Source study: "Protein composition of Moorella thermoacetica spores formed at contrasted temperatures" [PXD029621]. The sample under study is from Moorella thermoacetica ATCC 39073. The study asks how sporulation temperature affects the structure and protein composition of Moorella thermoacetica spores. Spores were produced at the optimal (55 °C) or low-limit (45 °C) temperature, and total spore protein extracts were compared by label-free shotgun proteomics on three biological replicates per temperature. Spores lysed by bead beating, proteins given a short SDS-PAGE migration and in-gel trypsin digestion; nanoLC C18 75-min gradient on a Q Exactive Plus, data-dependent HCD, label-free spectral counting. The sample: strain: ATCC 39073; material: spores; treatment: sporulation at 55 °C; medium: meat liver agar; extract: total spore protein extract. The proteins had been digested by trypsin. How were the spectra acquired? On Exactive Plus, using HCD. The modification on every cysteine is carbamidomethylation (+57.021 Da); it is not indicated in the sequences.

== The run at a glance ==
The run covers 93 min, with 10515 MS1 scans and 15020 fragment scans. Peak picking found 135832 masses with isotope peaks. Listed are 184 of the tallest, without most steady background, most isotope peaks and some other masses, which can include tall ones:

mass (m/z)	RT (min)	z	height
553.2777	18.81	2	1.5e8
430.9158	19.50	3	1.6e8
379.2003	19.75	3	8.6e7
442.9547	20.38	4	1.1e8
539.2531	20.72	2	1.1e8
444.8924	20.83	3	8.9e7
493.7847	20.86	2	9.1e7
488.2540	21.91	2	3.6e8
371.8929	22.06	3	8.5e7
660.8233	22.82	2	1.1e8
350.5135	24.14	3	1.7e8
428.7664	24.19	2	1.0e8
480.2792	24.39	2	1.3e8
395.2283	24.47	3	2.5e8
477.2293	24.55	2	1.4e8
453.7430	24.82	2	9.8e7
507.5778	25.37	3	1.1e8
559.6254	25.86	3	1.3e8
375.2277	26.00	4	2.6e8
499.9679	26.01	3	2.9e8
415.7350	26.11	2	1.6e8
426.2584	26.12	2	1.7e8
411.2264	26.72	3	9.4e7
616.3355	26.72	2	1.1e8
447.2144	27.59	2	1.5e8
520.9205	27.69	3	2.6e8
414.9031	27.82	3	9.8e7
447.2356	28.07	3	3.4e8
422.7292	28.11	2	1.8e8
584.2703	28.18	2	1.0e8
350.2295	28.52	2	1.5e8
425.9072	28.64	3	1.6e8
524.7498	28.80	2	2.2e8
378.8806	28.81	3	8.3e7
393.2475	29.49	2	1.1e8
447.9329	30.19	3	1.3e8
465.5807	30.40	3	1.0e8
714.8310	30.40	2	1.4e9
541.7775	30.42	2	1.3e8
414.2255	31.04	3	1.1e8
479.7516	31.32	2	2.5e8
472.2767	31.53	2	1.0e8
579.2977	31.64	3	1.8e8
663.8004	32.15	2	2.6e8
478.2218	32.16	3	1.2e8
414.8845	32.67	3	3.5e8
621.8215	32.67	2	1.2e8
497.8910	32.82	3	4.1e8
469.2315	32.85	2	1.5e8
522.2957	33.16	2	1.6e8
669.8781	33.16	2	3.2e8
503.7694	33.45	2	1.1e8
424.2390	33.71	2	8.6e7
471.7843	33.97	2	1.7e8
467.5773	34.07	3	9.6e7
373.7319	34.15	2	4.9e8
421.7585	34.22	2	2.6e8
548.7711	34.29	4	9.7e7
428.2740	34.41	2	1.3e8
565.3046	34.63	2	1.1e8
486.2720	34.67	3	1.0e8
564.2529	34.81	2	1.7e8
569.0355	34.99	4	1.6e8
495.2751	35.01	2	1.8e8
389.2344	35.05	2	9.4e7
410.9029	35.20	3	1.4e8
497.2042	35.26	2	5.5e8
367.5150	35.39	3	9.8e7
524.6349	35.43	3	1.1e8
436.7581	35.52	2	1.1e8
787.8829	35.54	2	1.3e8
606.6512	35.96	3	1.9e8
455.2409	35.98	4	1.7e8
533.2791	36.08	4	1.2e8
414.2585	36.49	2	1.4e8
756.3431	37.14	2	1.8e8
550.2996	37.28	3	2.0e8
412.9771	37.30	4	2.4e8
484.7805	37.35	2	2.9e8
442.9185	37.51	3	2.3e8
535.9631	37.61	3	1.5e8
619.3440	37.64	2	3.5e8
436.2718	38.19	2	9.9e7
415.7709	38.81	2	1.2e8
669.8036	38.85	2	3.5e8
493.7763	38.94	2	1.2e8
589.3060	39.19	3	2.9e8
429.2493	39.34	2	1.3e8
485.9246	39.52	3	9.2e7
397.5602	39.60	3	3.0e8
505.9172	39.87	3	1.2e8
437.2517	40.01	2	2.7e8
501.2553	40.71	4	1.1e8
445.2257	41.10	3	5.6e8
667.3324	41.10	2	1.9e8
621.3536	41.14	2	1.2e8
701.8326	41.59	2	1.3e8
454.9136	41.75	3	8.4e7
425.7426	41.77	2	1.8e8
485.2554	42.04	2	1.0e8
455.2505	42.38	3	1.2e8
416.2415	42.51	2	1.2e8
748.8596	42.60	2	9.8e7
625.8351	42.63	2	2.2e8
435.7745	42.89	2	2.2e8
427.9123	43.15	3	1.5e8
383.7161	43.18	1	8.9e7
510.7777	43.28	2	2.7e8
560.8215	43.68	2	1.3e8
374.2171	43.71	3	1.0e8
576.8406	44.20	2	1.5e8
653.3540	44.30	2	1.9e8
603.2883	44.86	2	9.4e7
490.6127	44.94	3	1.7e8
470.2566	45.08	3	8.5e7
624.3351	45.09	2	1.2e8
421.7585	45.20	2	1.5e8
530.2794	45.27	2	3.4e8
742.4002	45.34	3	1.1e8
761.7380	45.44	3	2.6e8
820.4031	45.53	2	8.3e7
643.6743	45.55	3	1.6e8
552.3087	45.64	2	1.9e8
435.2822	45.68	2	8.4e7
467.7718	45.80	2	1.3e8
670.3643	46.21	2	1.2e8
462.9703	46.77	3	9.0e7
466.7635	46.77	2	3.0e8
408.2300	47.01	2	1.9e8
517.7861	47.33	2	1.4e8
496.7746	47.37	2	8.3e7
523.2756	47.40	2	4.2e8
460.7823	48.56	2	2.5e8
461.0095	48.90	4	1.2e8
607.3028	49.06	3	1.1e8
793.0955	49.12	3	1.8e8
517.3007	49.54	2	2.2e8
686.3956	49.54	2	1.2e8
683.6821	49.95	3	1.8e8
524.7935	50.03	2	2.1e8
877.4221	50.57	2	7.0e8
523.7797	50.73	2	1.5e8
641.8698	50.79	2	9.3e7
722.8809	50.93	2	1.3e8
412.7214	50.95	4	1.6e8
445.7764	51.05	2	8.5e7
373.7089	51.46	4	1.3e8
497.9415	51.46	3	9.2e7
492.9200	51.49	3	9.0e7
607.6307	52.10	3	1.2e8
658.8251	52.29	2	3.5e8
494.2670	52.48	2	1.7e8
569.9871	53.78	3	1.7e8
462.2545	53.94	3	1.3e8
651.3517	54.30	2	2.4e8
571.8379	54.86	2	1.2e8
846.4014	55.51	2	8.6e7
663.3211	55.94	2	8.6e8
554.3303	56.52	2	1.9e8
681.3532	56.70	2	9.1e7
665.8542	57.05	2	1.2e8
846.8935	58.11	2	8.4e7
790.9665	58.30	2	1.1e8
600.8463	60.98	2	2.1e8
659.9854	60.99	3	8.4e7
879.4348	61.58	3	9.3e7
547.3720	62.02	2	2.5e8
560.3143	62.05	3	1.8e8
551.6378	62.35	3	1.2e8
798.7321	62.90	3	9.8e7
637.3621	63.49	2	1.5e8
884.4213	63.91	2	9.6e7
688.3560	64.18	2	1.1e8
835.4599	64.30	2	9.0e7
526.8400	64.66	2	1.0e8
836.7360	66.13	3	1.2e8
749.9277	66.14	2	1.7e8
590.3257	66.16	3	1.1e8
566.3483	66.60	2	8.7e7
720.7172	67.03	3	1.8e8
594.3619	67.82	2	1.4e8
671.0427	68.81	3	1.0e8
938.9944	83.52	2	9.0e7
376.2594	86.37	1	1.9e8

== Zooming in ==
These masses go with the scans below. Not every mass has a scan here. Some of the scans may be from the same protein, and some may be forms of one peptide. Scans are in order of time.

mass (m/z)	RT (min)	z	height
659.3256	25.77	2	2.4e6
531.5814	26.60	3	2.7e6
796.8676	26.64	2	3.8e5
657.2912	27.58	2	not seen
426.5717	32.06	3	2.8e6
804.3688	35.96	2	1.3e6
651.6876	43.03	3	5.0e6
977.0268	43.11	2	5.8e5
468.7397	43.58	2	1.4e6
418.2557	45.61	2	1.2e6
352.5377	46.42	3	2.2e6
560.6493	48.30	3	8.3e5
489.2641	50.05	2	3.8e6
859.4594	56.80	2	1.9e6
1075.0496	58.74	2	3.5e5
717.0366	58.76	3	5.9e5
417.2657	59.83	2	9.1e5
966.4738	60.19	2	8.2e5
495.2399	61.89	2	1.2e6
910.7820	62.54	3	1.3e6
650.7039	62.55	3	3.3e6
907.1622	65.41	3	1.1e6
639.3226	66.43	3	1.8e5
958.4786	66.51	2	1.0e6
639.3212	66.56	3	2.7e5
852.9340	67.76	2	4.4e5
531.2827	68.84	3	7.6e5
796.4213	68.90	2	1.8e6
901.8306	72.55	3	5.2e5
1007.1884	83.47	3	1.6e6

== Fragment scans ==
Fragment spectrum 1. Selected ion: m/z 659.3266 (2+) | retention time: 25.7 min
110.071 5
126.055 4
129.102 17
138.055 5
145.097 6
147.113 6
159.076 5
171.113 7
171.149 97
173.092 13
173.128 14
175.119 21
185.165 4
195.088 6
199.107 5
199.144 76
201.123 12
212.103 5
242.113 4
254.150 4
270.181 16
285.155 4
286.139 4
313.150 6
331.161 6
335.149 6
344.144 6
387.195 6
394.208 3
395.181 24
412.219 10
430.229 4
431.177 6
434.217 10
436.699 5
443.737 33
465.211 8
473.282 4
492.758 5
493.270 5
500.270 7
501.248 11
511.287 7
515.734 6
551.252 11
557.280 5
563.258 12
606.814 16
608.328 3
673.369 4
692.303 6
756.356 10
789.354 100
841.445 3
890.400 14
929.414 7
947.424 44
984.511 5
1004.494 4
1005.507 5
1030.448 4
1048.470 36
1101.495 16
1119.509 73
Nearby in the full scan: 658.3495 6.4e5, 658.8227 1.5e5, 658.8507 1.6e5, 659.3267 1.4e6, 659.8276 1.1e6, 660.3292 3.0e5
What each peak is: y1 (175.119), y2 (335.149), y3 (434.217), y4 (563.258), y5 (692.303), y6 (789.354), y6²⁺ (395.181), y7 (890.400), y8 (947.424), y9 (1048.470), y10 (1119.509), b2 (199.144), b3 (270.181), y7-H2O²⁺ (436.699), y8-H2O (929.414), y8-H2O²⁺ (465.211), y9-H2O²⁺ (515.734), y10-H2O (1101.495), y10-H2O²⁺ (551.252), b6-H2O (511.287), a2 (171.149), int. AT-CO (145.097), int. TG (159.076), int. VA (171.113), int. AT (173.092), int. TP (199.107), int. ATGT (331.161)
Sequence: VVATGTPEEVCR [high]
From: UvrABC system protein A (uvrA, Q2RLU9)

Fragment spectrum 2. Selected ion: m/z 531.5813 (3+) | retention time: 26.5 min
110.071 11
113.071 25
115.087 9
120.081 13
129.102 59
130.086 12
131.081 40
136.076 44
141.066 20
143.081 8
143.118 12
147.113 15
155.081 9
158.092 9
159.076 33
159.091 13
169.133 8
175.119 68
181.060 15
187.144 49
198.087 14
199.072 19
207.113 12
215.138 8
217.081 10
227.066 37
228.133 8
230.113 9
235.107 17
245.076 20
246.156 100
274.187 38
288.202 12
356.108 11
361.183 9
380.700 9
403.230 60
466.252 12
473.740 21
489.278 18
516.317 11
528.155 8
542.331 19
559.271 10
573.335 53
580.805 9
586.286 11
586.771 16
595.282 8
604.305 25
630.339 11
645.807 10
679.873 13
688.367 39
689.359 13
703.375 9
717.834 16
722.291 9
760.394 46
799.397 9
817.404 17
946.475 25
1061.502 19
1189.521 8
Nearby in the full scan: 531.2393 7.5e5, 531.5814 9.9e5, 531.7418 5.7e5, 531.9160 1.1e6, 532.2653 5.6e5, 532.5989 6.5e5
What each peak is: y1 (175.119), y2 (246.156), y3 (361.183), y4 (489.278), y5 (604.305), y6 (703.375), y7 (760.394), y7²⁺ (380.700), y8 (946.475), y8²⁺ (473.740), y9 (1061.502), y10²⁺ (595.282), y11²⁺ (645.807), y13²⁺ (717.834), b2 (159.076), y1-NH3 (158.092), y10-NH3²⁺ (586.771), b2-H2O (141.066), b3-H2O (198.087), a2 (131.081), int. TQ (230.113), Imm-W (159.091)
Sequence: GTGSTQDWGVDKDAR [high]
From: Catalase (Moth_1016, Q2RJQ9)

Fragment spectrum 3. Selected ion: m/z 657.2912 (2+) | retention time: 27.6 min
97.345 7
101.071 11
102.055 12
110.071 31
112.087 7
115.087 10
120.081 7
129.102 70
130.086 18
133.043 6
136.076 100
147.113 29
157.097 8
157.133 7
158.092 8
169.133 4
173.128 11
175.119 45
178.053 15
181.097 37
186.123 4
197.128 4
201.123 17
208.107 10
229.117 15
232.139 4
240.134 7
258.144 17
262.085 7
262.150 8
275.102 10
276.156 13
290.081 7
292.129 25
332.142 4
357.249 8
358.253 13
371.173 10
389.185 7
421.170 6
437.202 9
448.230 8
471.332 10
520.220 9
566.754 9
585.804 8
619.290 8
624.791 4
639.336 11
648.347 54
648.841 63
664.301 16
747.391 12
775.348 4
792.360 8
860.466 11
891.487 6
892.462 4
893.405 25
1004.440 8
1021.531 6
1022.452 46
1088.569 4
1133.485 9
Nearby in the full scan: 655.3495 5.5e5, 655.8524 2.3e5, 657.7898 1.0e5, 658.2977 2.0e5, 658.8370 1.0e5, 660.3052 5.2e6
What each peak is: y1 (175.119), y2 (262.150), y3 (448.230), y5 (664.301), y6 (792.360), y7 (893.405), y8 (1022.452), b2 (292.129), b3 (421.170), y1-NH3 (158.092), y8-H2O (1004.440), y9-NH3 (1133.485), y9-H2O²⁺ (566.754), b2-NH3 (275.102), Imm-Q (101.071), Imm-E (102.055), Imm-R-NH3 (112.087), Imm-Y (136.076)
Sequence: YQETQSEWSR [high]
From: UvrABC system protein A (uvrA, Q2RLU9)

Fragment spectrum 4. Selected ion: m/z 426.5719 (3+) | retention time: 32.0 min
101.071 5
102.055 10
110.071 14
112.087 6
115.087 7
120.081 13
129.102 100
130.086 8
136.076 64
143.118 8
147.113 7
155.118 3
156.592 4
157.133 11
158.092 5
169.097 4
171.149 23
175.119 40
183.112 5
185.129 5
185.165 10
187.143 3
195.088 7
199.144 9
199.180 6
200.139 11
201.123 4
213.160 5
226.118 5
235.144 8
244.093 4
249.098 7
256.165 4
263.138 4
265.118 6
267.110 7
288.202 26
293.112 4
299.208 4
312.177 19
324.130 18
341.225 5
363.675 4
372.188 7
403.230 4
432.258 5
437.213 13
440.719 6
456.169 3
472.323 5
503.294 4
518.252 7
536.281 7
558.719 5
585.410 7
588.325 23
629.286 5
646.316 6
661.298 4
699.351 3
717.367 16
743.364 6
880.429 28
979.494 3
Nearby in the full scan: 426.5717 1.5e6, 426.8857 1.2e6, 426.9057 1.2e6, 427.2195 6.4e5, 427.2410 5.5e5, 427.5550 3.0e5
What each peak is: y1 (175.119), y2 (312.177), y2²⁺ (156.592), y4 (588.325), y5 (717.367), y6 (880.429), y6²⁺ (440.719), y7 (979.494), b2 (200.139), b3 (299.208), y1-NH3 (158.092), y5-H2O (699.351), b2-NH3 (183.112), Imm-E (102.055), Imm-H (110.071), Imm-R-NH3 (112.087), Imm-Y (136.076)
Sequence: AKVVYEYLHR [high]
From: Catalase (Moth_1016, Q2RJQ9)
Apparently also in the isolation window: GHELVPQDDLR (3+, m/z 426.89): b2 (195.088), y2 (288.202), b3 (324.130), y3 (403.230), b4 (437.213), y4 (518.252), b5 (536.281), y5 (646.316), y6 (743.364)

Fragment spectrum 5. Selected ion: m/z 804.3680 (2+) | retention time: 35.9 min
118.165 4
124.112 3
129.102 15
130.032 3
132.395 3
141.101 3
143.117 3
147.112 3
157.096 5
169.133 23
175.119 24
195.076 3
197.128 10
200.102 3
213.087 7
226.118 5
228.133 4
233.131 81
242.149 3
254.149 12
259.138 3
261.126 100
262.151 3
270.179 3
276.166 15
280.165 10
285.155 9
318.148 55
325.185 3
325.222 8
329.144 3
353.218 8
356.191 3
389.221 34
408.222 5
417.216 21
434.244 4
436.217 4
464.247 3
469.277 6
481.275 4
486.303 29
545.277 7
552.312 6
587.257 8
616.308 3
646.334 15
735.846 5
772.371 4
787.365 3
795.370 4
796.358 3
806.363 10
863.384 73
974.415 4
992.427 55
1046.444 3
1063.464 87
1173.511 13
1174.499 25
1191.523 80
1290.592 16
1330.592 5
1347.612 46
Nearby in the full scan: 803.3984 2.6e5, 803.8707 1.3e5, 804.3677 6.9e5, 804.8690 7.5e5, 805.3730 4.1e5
What each peak is: y1 (175.119), y2 (276.166), y4 (486.303), y5 (646.334), y6 (806.363), y7 (863.384), y8 (992.427), y9 (1063.464), y10 (1191.523), y11 (1290.592), y12 (1347.612), b2 (261.126), b3 (318.148), b4 (417.216), b5 (545.277), b6 (616.308), y2-NH3 (259.138), y4-NH3 (469.277), y8-H2O (974.415), y9-NH3 (1046.444), y10-H2O (1173.511), y10-NH3 (1174.499), y10-H2O²⁺ (587.257), y12-NH3 (1330.592), b2-CH4SO (197.128), b3-CH4SO (254.149), b4-CH4SO (353.218), b5-CH4SO (481.275), b6-CH4SO (552.312), a2 (233.131), a4 (389.221), precursor-CH4SO²⁺ (772.371), precursor-H2O²⁺ (795.370), int. GV-CO (129.102), int. GV (157.096), int. QA (200.102), int. VQ (228.133), int. LGV (270.179), int. GVQ (285.155), int. QAE (329.144), int. GVQA (356.191)
Sequence: M[Oxidation]LGVQAEGCCPITR [high]
From: Threonine synthase (Moth_1998, Q2RGZ5)

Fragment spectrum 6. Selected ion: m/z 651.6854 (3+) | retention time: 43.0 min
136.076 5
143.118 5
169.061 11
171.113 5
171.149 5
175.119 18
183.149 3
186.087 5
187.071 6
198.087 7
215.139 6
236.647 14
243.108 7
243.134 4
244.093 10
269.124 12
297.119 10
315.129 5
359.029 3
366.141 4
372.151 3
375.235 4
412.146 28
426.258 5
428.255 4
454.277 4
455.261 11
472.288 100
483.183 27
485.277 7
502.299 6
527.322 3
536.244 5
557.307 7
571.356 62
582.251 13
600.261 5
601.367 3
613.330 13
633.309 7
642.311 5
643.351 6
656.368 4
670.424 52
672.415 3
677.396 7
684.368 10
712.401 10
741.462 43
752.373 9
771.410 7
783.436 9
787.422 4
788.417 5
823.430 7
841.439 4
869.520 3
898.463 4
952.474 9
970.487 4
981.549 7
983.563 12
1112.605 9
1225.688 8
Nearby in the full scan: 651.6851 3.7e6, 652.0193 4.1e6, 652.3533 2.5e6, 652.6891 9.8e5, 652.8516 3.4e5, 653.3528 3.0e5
What each peak is: y1 (175.119), y3 (375.235), y4 (472.288), y4²⁺ (236.647), y5 (571.356), y6 (670.424), y7 (741.462), y8 (869.520), y10 (983.563), y11 (1112.605), y12 (1225.688), y13²⁺ (677.396), b2 (187.071), b3 (244.093), b4 (315.129), b7 (600.261), b9 (841.439), b10 (970.487), b14²⁺ (642.311), y4-H2O (454.277), y4-NH3 (455.261), y8-H2O²⁺ (426.258), b2-H2O (169.061), b4-H2O (297.119), b5-H2O (412.146), b6-H2O (483.183), b7-H2O (582.251), b9-H2O (823.430), b10-H2O (952.474), b14-H2O²⁺ (633.309), int. AV-CO (143.118), int. AV (171.113), int. GQ (186.087), int. LE-CO (215.139), int. GGQ (243.108), int. LE (243.134), int. EGGQ (372.151)
Sequence: EGGADAVKLEGGQAVVPTVR [high]
From: 3-methyl-2-oxobutanoate hydroxymethyltransferase (panB, Q2RM79)

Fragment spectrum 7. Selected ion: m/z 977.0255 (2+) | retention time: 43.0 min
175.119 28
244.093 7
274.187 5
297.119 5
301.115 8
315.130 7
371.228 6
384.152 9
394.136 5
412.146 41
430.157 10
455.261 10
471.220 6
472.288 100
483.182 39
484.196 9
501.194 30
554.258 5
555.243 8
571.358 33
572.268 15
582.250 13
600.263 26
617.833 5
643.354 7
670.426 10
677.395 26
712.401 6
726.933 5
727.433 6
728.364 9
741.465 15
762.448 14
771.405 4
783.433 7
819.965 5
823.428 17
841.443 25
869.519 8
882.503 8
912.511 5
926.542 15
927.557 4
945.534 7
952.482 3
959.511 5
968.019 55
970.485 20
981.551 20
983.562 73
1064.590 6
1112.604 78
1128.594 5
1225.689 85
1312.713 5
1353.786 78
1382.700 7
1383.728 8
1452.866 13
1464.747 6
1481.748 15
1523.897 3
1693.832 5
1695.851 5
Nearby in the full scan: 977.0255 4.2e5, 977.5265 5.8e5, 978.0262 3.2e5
The same neutral mass as scan 6, at another charge and at about the same time. Recurring here: scan 6's y5, y6, y7, y8, y10, y11, y12 and y13²⁺.
What each peak is: y1 (175.119), y2 (274.187), y4 (472.288), y5 (571.358), y6 (670.426), y7 (741.465), y8 (869.519), y9 (926.542), y10 (983.562), y11 (1112.604), y12 (1225.689), y13 (1353.786), y13²⁺ (677.395), y14 (1452.866), y14²⁺ (726.933), y15 (1523.897), y15²⁺ (762.448), y16²⁺ (819.965), y19²⁺ (912.511), b3 (244.093), b4 (315.130), b5 (430.157), b6 (501.194), b7 (600.263), b8 (728.364), b9 (841.443), b10 (970.485), b15 (1382.700), b16 (1481.748), y4-NH3 (455.261), b4-H2O (297.119), b5-H2O (412.146), b6-H2O (483.182), b7-H2O (582.250), b9-H2O (823.428), b10-H2O (952.482), b16-NH3 (1464.747), a7 (572.268), precursor-H2O²⁺ (968.019), int. GGAD (301.115), int. KLE (371.228), y14²⁺ 13C (727.433)
Sequence: EGGADAVKLEGGQAVVPTVR [high]
From: 3-methyl-2-oxobutanoate hydroxymethyltransferase (panB, Q2RM79)

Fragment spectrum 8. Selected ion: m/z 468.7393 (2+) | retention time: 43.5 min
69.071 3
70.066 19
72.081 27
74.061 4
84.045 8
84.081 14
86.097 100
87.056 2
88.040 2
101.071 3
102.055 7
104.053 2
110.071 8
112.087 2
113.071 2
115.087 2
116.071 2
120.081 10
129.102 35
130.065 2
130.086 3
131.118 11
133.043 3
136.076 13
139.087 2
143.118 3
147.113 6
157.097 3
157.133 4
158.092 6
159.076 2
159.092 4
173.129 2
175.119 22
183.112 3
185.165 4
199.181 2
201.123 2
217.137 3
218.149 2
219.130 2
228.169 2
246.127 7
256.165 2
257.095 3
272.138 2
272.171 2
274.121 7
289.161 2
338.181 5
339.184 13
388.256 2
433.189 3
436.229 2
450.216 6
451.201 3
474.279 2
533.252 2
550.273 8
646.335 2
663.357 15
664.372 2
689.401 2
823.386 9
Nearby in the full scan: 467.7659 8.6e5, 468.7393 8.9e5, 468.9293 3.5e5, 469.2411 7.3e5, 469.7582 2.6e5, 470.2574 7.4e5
What each peak is: y1 (175.119), y2 (289.161), y3 (436.229), y4 (550.273), y5 (663.357), y6 (823.386), b2 (274.121), y1-NH3 (158.092), y2-NH3 (272.138), y5-NH3 (646.335), a2 (246.127), Imm-L/I (86.097), Imm-N (87.056), Imm-R-NH3 (112.087), Imm-F (120.081), Imm-C(cam) (133.043)
Sequence: ICLNFNR [high]
From: Cell wall hydrolase/autolysin (Moth_0991, Q2RJT3)

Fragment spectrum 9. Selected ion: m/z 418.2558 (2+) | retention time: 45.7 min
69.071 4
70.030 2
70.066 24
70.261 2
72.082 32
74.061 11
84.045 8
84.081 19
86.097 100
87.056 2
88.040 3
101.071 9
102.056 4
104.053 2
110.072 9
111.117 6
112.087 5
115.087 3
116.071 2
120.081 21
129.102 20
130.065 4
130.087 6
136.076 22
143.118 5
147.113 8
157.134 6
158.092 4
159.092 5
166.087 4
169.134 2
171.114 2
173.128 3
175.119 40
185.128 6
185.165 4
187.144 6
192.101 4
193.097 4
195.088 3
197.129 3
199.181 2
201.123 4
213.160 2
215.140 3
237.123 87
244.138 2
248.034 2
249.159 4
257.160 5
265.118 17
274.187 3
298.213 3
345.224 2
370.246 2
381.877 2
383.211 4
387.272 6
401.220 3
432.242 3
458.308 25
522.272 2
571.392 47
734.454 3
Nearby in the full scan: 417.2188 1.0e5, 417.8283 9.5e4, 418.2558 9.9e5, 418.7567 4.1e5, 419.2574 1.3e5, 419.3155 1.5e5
What each peak is: y1 (175.119), y2 (274.187), y3 (387.272), y4 (458.308), y5 (571.392), y6 (734.454), b2 (265.118), y1-NH3 (158.092), y2-NH3 (257.160), y3-NH3 (370.246), a1 (74.061), a2 (237.123), int. LA-CO (157.134), int. LA (185.128), int. LV-CO (185.165), int. LV (213.160), int. LAL (298.213), Imm-V (72.082), Imm-L/I (86.097), Imm-R-NH3 (112.087), Imm-Y (136.076)
Sequence: TYLALVR [high]
From: Pseudouridine synthase (Moth_1352, Q2RIS4)

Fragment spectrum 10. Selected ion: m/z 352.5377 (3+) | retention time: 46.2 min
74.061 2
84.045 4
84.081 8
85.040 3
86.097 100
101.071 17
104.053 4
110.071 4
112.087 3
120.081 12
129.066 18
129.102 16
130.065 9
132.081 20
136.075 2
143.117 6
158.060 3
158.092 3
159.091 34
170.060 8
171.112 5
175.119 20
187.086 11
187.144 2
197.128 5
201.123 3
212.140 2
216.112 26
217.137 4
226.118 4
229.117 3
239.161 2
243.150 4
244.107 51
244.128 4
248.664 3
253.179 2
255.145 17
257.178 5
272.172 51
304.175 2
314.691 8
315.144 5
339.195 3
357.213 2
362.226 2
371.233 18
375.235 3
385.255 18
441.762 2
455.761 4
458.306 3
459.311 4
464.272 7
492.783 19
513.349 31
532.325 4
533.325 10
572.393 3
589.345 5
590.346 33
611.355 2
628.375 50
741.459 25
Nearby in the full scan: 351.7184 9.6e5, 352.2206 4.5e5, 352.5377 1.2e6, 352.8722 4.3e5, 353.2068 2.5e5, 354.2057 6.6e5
What each peak is: y1 (175.119), y2 (272.172), y3 (385.255), y4 (513.349), y4²⁺ (257.178), y5 (628.375), y5²⁺ (314.691), y6 (741.459), y6²⁺ (371.233), y7²⁺ (464.272), y8²⁺ (492.783), b2 (129.066), b3 (315.144), y1-NH3 (158.092), y2-NH3 (255.145), y4-NH3²⁺ (248.664), y5-NH3 (611.355), y6-H2O²⁺ (362.226), y7-NH3²⁺ (455.761), a2 (101.071), int. ID-CO (201.123), int. GW-CO (216.112), int. ID (229.117), int. GW (244.107), int. DK (244.128), int. IDK (357.213), Imm-K-NH3 (84.081), Imm-L/I (86.097), Imm-R-NH3 (112.087), Imm-W (159.091)
Sequence: AGWIDKLPR [high]
From: Threonine synthase (Moth_1998, Q2RGZ5)

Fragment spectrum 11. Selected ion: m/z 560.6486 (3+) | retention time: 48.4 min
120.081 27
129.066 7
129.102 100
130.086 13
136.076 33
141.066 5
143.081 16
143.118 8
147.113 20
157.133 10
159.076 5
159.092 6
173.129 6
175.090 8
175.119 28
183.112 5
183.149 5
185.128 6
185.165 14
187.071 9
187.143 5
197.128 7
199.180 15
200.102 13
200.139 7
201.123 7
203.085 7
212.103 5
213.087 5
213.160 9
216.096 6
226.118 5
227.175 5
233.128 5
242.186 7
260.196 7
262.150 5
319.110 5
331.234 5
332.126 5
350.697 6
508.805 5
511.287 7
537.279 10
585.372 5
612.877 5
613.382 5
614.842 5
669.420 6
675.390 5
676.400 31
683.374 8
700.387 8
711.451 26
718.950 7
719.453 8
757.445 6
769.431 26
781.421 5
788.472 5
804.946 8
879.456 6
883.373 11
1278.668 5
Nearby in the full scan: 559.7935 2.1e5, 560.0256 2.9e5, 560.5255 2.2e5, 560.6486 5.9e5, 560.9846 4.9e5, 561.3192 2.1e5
What each peak is: y1 (147.113), y2 (260.196), y3 (331.234), y7 (757.445), y12²⁺ (676.400), y14²⁺ (769.431), y15²⁺ (804.946), b2 (143.081), b3 (200.102), y1-H2O (129.102), y1-NH3 (130.086), y2-H2O (242.186)
Sequence: AAGEPIRVEPSLEALK [high]
From: Threonine synthase (Moth_1998, Q2RGZ5)

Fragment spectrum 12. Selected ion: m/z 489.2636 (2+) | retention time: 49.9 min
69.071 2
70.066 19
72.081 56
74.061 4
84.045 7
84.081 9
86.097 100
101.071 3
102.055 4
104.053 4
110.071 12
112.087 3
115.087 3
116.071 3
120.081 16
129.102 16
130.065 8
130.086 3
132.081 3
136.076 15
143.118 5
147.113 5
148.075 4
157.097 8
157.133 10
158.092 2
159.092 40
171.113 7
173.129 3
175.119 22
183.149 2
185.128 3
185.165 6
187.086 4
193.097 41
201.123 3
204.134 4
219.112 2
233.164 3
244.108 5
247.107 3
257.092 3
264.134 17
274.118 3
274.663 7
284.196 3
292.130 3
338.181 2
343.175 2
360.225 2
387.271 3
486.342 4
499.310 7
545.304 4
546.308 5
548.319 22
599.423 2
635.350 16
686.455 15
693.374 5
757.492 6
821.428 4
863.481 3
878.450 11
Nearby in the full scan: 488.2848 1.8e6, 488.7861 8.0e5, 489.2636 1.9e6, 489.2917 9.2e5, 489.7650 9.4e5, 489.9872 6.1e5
What each peak is: y1 (175.119), y2 (338.181), y4 (548.319), y4²⁺ (274.663), y5 (635.350), y6 (821.428), y7 (878.450), b2 (157.097), b3 (343.175), y1-NH3 (158.092), a2 (129.102), int. GW (244.108), int. WS (274.118), Imm-P (70.066), Imm-V (72.081), Imm-L/I (86.097), Imm-R-NH3 (112.087), Imm-Y (136.076), Imm-W (159.092)
Sequence: VGWSPLYR [high]
From: Threonine synthase (Moth_1998, Q2RGZ5)

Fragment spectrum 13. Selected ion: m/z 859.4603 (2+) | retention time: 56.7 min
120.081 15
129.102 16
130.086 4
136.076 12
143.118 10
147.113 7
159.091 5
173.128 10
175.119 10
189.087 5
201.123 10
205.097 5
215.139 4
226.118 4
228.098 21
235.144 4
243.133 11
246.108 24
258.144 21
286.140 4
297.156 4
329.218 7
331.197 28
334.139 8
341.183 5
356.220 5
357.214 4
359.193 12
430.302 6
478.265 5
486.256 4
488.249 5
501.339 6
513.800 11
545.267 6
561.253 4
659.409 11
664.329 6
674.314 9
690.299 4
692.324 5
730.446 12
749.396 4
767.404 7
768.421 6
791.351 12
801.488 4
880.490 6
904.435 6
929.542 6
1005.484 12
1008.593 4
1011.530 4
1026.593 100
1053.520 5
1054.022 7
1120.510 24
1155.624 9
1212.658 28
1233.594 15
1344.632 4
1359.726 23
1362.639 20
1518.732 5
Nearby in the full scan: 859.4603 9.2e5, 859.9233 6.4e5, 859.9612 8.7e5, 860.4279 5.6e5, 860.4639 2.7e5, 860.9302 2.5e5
What each peak is: y1 (147.113), y4 (430.302), y5 (501.339), y7 (659.409), y8 (730.446), y9 (801.488), y11 (929.542), y12 (1026.593), y12²⁺ (513.800), y14 (1212.658), y15 (1359.726), b2 (189.087), b3 (246.108), b4 (359.193), b7 (692.324), y1-H2O (129.102), y1-NH3 (130.086), b3-H2O (228.098), b4-H2O (341.183), b5-H2O (488.249), b6-H2O (545.267), b7-H2O (674.314), a4 (331.197), a7 (664.329), int. FG (205.097), int. PAG (226.118), int. PAGA (297.156), int. FGE (334.139), Imm-F (120.081)
Sequence: TSGIFGEPAGAAGTAGLIK [high]
From: Threonine synthase (Moth_1998, Q2RGZ5)
Apparently also in the isolation window: SLGVEIDTLTEEQER (2+, m/z 859.93): y1 (175.119), b2 (201.123), b3 (258.144), b4 (357.214), b5 (486.256), y6 (791.351), y7 (904.435), y8 (1005.484), y9 (1120.510), y10 (1233.594), y11 (1362.639), y13 (1518.732)

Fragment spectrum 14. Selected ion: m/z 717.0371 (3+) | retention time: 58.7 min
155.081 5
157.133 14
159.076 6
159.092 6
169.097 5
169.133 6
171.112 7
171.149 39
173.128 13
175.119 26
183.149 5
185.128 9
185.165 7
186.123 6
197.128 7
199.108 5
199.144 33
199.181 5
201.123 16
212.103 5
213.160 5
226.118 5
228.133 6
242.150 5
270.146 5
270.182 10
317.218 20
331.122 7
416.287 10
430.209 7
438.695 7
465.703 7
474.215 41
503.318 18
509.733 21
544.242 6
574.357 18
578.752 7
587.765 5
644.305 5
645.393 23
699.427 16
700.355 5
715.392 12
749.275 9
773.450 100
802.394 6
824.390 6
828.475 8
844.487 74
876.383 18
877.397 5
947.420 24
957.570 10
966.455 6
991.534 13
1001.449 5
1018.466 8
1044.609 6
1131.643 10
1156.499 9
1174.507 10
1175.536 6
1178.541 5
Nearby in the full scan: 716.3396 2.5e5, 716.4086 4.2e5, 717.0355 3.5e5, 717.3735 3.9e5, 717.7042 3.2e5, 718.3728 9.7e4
What each peak is: y3 (317.218), y4 (416.287), y5 (503.318), y6 (574.357), y7 (645.393), y9 (773.450), y10 (844.487), y11 (957.570), y12 (1044.609), y13 (1131.643), b2 (199.144), b3 (270.182), b4 (430.209), b9 (876.383), b10 (947.420), b11 (1018.466), b13-H2O (1174.507), a2 (171.149), int. LA-CO (157.133), int. TG (159.076), int. VA (171.112), int. SL-CO (173.128), int. LA (185.128), int. SL (201.123), int. LAG (242.150)
Sequence: VVACSSTGNAASSLAGAAASVGLK [high]
From: Threonine synthase (Moth_1998, Q2RGZ5)

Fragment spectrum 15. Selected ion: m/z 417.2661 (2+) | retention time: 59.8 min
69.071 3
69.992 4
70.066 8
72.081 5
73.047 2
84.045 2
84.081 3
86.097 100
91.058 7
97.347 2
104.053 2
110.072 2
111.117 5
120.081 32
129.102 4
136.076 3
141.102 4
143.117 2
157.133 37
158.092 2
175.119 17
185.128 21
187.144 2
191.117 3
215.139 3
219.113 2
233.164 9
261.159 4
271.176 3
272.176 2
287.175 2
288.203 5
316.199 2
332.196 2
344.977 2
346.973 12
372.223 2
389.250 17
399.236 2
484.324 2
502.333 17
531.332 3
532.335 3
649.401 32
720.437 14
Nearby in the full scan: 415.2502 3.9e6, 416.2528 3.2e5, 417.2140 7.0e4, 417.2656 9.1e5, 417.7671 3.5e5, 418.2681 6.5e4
What each peak is: y1 (175.119), y2 (288.203), y3 (389.250), y4 (502.333), y5 (649.401), y6 (720.437), b2 (185.128), b3 (332.196), y1-NH3 (158.092), y2-NH3 (271.176), y3-NH3 (372.223), y4-H2O (484.324), y5-H2O²⁺ (316.199), a2 (157.133), int. LT-CO (187.144), int. AF-CO (191.117), int. LT (215.139), int. AF (219.113), int. FL-CO (233.164), int. FL (261.159), Imm-L/I (86.097), Imm-F (120.081)
Sequence: LAFLTLR [high]
From: Pseudouridine synthase (Moth_1352, Q2RIS4)

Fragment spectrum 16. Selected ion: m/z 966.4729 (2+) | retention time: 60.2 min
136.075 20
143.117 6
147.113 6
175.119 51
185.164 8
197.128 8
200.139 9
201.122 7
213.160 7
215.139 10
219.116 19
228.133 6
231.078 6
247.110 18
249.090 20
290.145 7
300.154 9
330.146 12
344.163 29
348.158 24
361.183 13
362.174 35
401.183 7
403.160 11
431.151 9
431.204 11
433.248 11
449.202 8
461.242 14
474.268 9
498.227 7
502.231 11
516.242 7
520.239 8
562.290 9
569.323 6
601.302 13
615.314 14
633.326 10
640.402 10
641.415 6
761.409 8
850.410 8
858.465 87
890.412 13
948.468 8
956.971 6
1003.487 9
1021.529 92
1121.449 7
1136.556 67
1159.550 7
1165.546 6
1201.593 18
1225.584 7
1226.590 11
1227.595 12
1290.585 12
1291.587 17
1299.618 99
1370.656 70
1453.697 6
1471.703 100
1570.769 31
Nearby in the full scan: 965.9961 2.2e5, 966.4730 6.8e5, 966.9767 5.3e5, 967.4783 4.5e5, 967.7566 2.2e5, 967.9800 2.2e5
What each peak is: y1 (175.119), y2 (290.145), y3 (361.183), y4 (474.268), y7 (761.409), y8 (858.465), y9 (1021.529), y10 (1136.556), y11 (1299.618), y12 (1370.656), y13 (1471.703), y14 (1570.769), b2 (215.139), b3 (362.174), b4 (461.242), b5 (562.290), b6 (633.326), y13-H2O (1453.697), b2-H2O (197.128), b3-H2O (344.163), b6-H2O (615.314), a4 (433.248), int. VT (201.122), int. M[Oxidation]V-CO (219.116), int. TM[Oxidation]-H2O (231.078), int. M[Oxidation]V (247.110), int. TM[Oxidation] (249.090), int. LAD (300.154), int. TM[Oxidation]V-H2O (330.146), int. TM[Oxidation]V (348.158), int. TM[Oxidation]VT (449.202), Imm-Y (136.075)
Sequence: ITM[Oxidation]VTAYDYPSSLLADR [high]
From: 3-methyl-2-oxobutanoate hydroxymethyltransferase (panB, Q2RM79)

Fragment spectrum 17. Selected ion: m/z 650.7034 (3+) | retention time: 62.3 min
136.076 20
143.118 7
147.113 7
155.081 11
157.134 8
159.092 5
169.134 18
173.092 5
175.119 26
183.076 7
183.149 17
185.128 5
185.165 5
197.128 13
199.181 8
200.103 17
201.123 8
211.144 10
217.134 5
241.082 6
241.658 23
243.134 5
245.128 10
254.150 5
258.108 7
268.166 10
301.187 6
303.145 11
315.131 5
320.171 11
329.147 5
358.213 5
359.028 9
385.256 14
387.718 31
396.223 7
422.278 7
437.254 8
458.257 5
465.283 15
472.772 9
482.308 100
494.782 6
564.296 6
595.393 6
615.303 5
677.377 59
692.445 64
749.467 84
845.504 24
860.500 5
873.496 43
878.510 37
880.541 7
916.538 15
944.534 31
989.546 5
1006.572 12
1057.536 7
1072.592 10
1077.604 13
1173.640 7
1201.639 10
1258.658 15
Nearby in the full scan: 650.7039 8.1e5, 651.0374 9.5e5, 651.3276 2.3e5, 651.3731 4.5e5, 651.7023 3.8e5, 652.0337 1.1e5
What each peak is: y1 (175.119), y3 (385.256), y4 (482.308), y4²⁺ (241.658), y5 (595.393), y6 (692.445), y7 (749.467), y8 (878.510), y9 (1006.572), y10 (1077.604), b2 (320.171), b4 (564.296), b5 (677.377), b6²⁺ (387.718), b7 (873.496), b7²⁺ (437.254), b8 (944.534), b8²⁺ (472.772), b9 (1072.592), b10 (1201.639), b11 (1258.658), y4-NH3 (465.283), y8-H2O (860.500), y9-NH3 (989.546), y9-H2O²⁺ (494.782), b2-NH3 (303.145), a7 (845.504), a8 (916.538), a10 (1173.640), int. GP (155.081), int. PV-CO (169.134), int. LP-CO (183.149), int. PV (197.128), int. AQ (200.103), int. LP (211.144), int. PF-CO (217.134), int. PF (245.128), int. QE (258.108), int. PVA (268.166), int. QEG (315.131), int. AQE (329.147), int. PFL (358.213), int. PVAQ (396.223), Imm-Y (136.076)
Sequence: YRPFLPVAQEGPLPPLR [high]
From: Threonine synthase (Moth_1998, Q2RGZ5)

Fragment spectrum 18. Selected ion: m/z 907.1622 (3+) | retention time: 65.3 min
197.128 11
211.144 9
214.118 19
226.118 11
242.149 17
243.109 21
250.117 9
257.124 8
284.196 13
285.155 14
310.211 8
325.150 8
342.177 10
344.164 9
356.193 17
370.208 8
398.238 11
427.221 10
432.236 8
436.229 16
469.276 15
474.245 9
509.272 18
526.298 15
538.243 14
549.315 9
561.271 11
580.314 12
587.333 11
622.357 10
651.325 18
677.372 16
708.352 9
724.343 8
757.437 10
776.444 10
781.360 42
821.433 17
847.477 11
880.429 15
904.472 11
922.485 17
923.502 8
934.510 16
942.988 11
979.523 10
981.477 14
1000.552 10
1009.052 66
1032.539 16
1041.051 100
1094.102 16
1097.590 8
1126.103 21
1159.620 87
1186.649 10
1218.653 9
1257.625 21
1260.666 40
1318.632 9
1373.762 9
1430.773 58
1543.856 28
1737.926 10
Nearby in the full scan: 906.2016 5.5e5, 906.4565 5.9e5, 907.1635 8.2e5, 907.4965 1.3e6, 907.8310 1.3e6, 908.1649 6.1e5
What each peak is: y4 (436.229), y5 (549.315), y6 (677.372), y7 (776.444), y8 (847.477), y9 (934.510), y11 (1159.620), y11²⁺ (580.314), y12 (1260.666), y13 (1373.762), y14 (1430.773), y15 (1543.856), y17 (1737.926), y18²⁺ (942.988), y20²⁺ (1041.051), y21²⁺ (1097.590), y22²⁺ (1126.103), y24²⁺ (1218.653), b3 (284.196), b4 (398.238), b5 (469.276), b6 (526.298), y20-CH4SO²⁺ (1009.052), y20-NH3²⁺ (1032.539), y22-CH4SO²⁺ (1094.102), y24-CH4SO²⁺ (1186.649), b6-NH3 (509.272), b7-NH3 (622.357), int. PV (197.128), int. IP (211.144), int. VN (214.118), int. PQ (226.118), int. QL (242.149), int. NAG (243.109), int. VNA (285.155), int. IPV (310.211), int. VNAG (342.177), int. PVM[Oxidation] (344.164), int. NAGI (356.193), int. PVM[Oxidation]GH (538.243), int. PVM[Oxidation]GHL (651.325)
Sequence: AIVNAGIPVM[Oxidation]GHLGLTPQSAVQLGGFR [high]
From: 3-methyl-2-oxobutanoate hydroxymethyltransferase (panB, Q2RM79)

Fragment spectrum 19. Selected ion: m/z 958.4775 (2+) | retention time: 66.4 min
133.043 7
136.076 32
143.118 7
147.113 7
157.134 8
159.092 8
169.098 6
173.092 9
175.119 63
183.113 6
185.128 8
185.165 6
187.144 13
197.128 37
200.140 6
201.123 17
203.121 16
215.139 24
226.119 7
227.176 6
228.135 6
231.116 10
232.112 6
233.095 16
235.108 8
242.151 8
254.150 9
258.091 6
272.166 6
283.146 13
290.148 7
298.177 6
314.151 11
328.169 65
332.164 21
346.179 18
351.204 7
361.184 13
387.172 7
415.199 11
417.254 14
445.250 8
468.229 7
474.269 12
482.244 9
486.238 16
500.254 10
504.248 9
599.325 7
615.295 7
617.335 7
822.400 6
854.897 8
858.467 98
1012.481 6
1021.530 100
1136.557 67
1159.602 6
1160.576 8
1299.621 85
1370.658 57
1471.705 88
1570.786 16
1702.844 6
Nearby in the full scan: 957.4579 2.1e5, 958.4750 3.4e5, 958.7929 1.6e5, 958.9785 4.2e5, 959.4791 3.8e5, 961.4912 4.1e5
Compared with scan 16, this peptide measures about 15.99 Da lighter. The peaks in common include that scan's y4, y8, y9, y10, y11, y12, y13 and y14. Moved by the same mass: that scan's b3 to 346.179, b4 to 445.250, b6 to 617.335.
What each peak is: y1 (175.119), y2 (290.148), y3 (361.184), y4 (474.269), y8 (858.467), y9 (1021.530), y10 (1136.557), y11 (1299.621), y12 (1370.658), y13 (1471.705), y14 (1570.786), b2 (215.139), b3 (346.179), b4 (445.250), b6 (617.335), b2-H2O (197.128), b3-H2O (328.169), b6-H2O (599.325), a2 (187.144), a4 (417.254), int. LA-CO (157.134), int. TA (173.092), int. VT-H2O (183.113), int. LA (185.128), int. VT (201.123), int. MV-CO (203.121), int. LL (227.176), int. MV (231.116), int. TM (233.095), int. AY (235.108), int. TMV-H2O (314.151), int. TMV (332.164), Imm-Y (136.076)
Sequence: ITMVTAYDYPSSLLADR [high]
From: 3-methyl-2-oxobutanoate hydroxymethyltransferase (panB, Q2RM79)

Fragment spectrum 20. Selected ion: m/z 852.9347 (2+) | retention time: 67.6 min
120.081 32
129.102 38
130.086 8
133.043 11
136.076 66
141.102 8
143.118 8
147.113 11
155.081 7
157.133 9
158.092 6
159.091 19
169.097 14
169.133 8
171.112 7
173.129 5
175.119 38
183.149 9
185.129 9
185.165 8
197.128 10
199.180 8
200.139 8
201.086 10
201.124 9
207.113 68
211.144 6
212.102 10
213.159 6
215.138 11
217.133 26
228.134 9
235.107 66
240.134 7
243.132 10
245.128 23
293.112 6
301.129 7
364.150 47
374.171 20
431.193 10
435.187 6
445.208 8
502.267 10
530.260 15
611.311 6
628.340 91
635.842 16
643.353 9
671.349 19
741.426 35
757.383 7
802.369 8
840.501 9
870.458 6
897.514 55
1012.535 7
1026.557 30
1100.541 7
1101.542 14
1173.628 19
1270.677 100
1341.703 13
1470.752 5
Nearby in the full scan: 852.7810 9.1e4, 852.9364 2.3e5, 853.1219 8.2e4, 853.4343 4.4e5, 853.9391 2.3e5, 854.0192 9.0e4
What each peak is: y1 (175.119), y5 (628.340), y6 (741.426), y8 (897.514), y9 (1026.557), y10 (1173.628), y11 (1270.677), y11²⁺ (635.842), y12 (1341.703), y13 (1470.752), b2 (235.107), b3 (364.150), b4 (435.187), y1-NH3 (158.092), y5-NH3 (611.311), a2 (207.113), int. AP-CO (141.102), int. AP (169.097), int. IP-CO (183.149), int. VI-CO (185.165), int. NL-CO (200.139), int. EA (201.086), int. IP (211.144), int. PN (212.102), int. VI (213.159), int. LE-CO (215.138), int. PF-CO (217.133), int. NL (228.134), int. LE (243.132), int. PF (245.128), int. YE (293.112), int. PFE (374.171), int. PFEG (431.193), int. EAPF (445.208), int. PFEGV (530.260), Imm-F (120.081), Imm-Y (136.076)
Sequence: AYEAPFEGVIPNLER [high]
From: UvrABC system protein A (uvrA, Q2RLU9)

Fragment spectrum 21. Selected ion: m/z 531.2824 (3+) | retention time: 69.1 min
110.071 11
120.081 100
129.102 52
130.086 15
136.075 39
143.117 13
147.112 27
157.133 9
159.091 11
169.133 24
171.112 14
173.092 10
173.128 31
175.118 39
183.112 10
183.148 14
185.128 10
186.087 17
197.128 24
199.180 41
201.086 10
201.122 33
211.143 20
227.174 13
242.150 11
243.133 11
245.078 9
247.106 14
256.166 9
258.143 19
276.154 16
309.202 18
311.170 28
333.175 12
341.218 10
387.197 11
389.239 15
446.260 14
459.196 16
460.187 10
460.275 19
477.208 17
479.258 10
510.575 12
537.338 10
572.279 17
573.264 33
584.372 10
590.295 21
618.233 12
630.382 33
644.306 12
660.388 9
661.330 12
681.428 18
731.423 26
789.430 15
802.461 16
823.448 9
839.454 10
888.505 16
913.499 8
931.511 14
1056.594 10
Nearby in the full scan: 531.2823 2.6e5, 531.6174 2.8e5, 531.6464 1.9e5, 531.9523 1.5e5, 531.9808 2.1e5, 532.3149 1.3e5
What each peak is: y1 (147.112), y2 (276.154), y3 (389.239), y4 (460.275), y6 (630.382), y7 (731.423), y8 (802.461), y9 (931.511), b4 (477.208), b5 (590.295), b6 (661.330), y1-H2O (129.102), y1-NH3 (130.086), y2-H2O (258.143), y9-H2O (913.499), b4-H2O (459.196), b4-NH3 (460.187), b5-H2O (572.279), b5-NH3 (573.264), b6-NH3 (644.306), int. VAA (242.150), int. AAL (256.166), Imm-Y (136.075)
Sequence: QYANLAEATVAALEK [high]
From: 3-methyl-2-oxobutanoate hydroxymethyltransferase (panB, Q2RM79)

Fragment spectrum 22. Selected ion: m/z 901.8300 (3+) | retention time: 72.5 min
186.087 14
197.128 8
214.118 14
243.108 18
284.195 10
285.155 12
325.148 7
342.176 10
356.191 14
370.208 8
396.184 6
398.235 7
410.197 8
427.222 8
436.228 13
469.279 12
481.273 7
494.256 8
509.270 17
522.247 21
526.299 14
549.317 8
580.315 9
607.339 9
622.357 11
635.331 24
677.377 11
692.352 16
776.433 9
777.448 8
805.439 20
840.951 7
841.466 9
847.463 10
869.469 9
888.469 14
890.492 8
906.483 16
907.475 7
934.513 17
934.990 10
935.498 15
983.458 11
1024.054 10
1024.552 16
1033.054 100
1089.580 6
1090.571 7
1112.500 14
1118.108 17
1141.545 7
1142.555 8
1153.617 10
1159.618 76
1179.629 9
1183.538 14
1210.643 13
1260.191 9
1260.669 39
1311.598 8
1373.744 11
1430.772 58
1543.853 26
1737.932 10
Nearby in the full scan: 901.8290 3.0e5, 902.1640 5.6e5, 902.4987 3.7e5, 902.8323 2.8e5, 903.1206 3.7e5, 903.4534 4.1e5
Compared with scan 18, this peptide measures about 16.00 Da lighter. Recurring here: scan 18's y9, y11, y11²⁺, y12, y13, y14, y15 and y17. Shifted by that mass, divided by the ion's charge: that scan's y18²⁺ to 934.990, y20²⁺ to 1033.054, y21²⁺ to 1089.580, y22²⁺ to 1118.108, y24²⁺ to 1210.643.
What each peak is: y4 (436.228), y5 (549.317), y6 (677.377), y7 (776.433), y8 (847.463), y9 (934.513), y11 (1159.618), y11²⁺ (580.315), y12 (1260.669), y13 (1373.744), y14 (1430.772), y15 (1543.853), y16²⁺ (840.951), y17 (1737.932), y17²⁺ (869.469), y18²⁺ (934.990), y20²⁺ (1033.054), y21²⁺ (1089.580), y22²⁺ (1118.108), y23²⁺ (1153.617), y24²⁺ (1210.643), y25²⁺ (1260.191), b3 (284.195), b4 (398.235), b5 (469.279), b6 (526.299), y20-H2O²⁺ (1024.054), y20-NH3²⁺ (1024.552), b6-NH3 (509.270), b7-NH3 (622.357), int. NA (186.087), int. PV (197.128), int. VN (214.118), int. NAG (243.108), int. VNA (285.155), int. VNAG (342.176), int. NAGI (356.191), int. PVMGH (522.247), int. PVMGHL (635.331), y18²⁺ 13C (935.498)
Sequence: AIVNAGIPVMGHLGLTPQSAVQLGGFR [high]
From: 3-methyl-2-oxobutanoate hydroxymethyltransferase (panB, Q2RM79)

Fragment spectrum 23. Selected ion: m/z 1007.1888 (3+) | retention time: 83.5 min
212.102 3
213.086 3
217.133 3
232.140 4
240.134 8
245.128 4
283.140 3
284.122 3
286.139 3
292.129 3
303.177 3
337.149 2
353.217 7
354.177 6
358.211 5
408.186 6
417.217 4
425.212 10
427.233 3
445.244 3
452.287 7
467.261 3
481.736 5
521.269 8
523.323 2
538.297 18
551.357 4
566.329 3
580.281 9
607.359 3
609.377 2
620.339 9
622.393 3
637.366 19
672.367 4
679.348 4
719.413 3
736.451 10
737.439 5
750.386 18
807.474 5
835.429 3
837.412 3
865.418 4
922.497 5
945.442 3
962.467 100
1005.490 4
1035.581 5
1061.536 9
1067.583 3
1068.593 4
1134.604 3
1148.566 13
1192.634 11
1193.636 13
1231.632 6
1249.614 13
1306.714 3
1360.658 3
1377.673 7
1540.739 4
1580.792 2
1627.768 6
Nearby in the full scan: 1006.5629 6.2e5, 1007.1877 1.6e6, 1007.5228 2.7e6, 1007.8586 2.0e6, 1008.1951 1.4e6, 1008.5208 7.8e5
What each peak is: y2 (232.140), y3 (303.177), y4 (417.217), y5 (580.281), y6 (679.348), y7 (750.386), y8 (865.418), y9 (962.467), y9²⁺ (481.736), y10 (1061.536), y11 (1148.566), y12 (1249.614), y13 (1377.673), y14 (1540.739), y15 (1627.768), b3 (283.140), b4 (354.177), b5 (425.212), b6 (538.297), b7 (637.366), b9 (807.474), b10 (922.497), b11 (1035.581), y9-NH3 (945.442), y13-NH3 (1360.658), b4-NH3 (337.149), b5-NH3 (408.186), b6-NH3 (521.269), b7-NH3 (620.339), b8-NH3 (719.413), int. NP (212.102), int. PD (213.086), int. PF-CO (217.133), int. PAA (240.134), int. PF (245.128), int. PDA (284.122), int. VAD (286.139), int. YQ (292.129), int. PAAL (353.217), int. LPF (358.211), int. PFLS (445.244), int. PAALV (452.287), int. PAALVV (551.357)
Sequence: ANPAALVVADLPFLSYQTSVPDAVYNAGR [high]
From: 3-methyl-2-oxobutanoate hydroxymethyltransferase (panB, Q2RM79)

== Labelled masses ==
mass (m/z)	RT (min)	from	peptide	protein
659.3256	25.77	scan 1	VVATGTPEEVCR	uvrA
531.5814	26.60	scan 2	GTGSTQDWGVDKDAR	Catalase (Q2RJQ9)
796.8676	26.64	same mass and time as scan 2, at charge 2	GTGSTQDWGVDKDAR	Catalase (Q2RJQ9)
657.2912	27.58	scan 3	YQETQSEWSR	uvrA
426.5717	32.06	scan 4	AKVVYEYLHR	Catalase (Q2RJQ9)
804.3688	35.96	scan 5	M[Oxidation]LGVQAEGCCPITR	Threonine synthase (Q2RGZ5)
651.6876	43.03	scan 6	EGGADAVKLEGGQAVVPTVR	panB
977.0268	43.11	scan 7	EGGADAVKLEGGQAVVPTVR	panB
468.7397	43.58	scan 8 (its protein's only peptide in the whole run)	ICLNFNR	Cell wall hydrolase/autolysin (Q2RJT3) (rests on one peptide)
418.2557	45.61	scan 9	TYLALVR	Pseudouridine synthase (Q2RIS4)
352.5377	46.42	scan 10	AGWIDKLPR	Threonine synthase (Q2RGZ5)
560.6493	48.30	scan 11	AAGEPIRVEPSLEALK	Threonine synthase (Q2RGZ5)
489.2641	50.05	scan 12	VGWSPLYR	Threonine synthase (Q2RGZ5)
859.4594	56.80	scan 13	TSGIFGEPAGAAGTAGLIK	Threonine synthase (Q2RGZ5)
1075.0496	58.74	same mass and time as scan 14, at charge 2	VVACSSTGNAASSLAGAAASVGLK	Threonine synthase (Q2RGZ5)
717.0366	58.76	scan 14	VVACSSTGNAASSLAGAAASVGLK	Threonine synthase (Q2RGZ5)
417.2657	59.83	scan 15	LAFLTLR	Pseudouridine synthase (Q2RIS4)
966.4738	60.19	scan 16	ITM[Oxidation]VTAYDYPSSLLADR	panB
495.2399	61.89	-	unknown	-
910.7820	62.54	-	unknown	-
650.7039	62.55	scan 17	YRPFLPVAQEGPLPPLR	Threonine synthase (Q2RGZ5)
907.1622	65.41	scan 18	AIVNAGIPVM[Oxidation]GHLGLTPQSAVQLGGFR	panB
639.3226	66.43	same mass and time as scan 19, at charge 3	ITMVTAYDYPSSLLADR	panB
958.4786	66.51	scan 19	ITMVTAYDYPSSLLADR	panB
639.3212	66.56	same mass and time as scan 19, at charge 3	ITMVTAYDYPSSLLADR	panB
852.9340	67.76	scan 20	AYEAPFEGVIPNLER	uvrA
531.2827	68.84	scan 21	QYANLAEATVAALEK	panB
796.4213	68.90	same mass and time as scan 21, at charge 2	QYANLAEATVAALEK	panB
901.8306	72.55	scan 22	AIVNAGIPVMGHLGLTPQSAVQLGGFR	panB
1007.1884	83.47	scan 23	ANPAALVVADLPFLSYQTSVPDAVYNAGR	panB

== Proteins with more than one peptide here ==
- Scans 1, 3 and 20: 3 peptides of UvrABC system protein A (uvrA, Q2RLU9). These scans cover residues 368-382, 384-393 and 912-923 of its 971 residues.
- Scans 2 and 4: 2 peptides of Catalase (Moth_1016, Q2RJQ9). These scans cover residues 139-148 and 182-196 of its 228 residues.
- Scans 5, 10, 11, 12, 13, 14 and 17: 7 peptides of Threonine synthase (Moth_1998, Q2RGZ5). These scans cover residues 64-88, 133-156, 260-282, 342-360 and 391-406 of its 414 residues.
- Scans 6, 7, 16, 18, 19, 21, 22 and 23: 5 peptides of 3-methyl-2-oxobutanoate hydroxymethyltransferase (panB, Q2RM79). These scans cover residues 22-38, 78-106, 110-156 and 237-251 of its 269 residues.
- Scans 9 and 15: 2 peptides of Pseudouridine synthase (Moth_1352, Q2RIS4). These scans cover residues 132-138 and 208-214 of its 240 residues.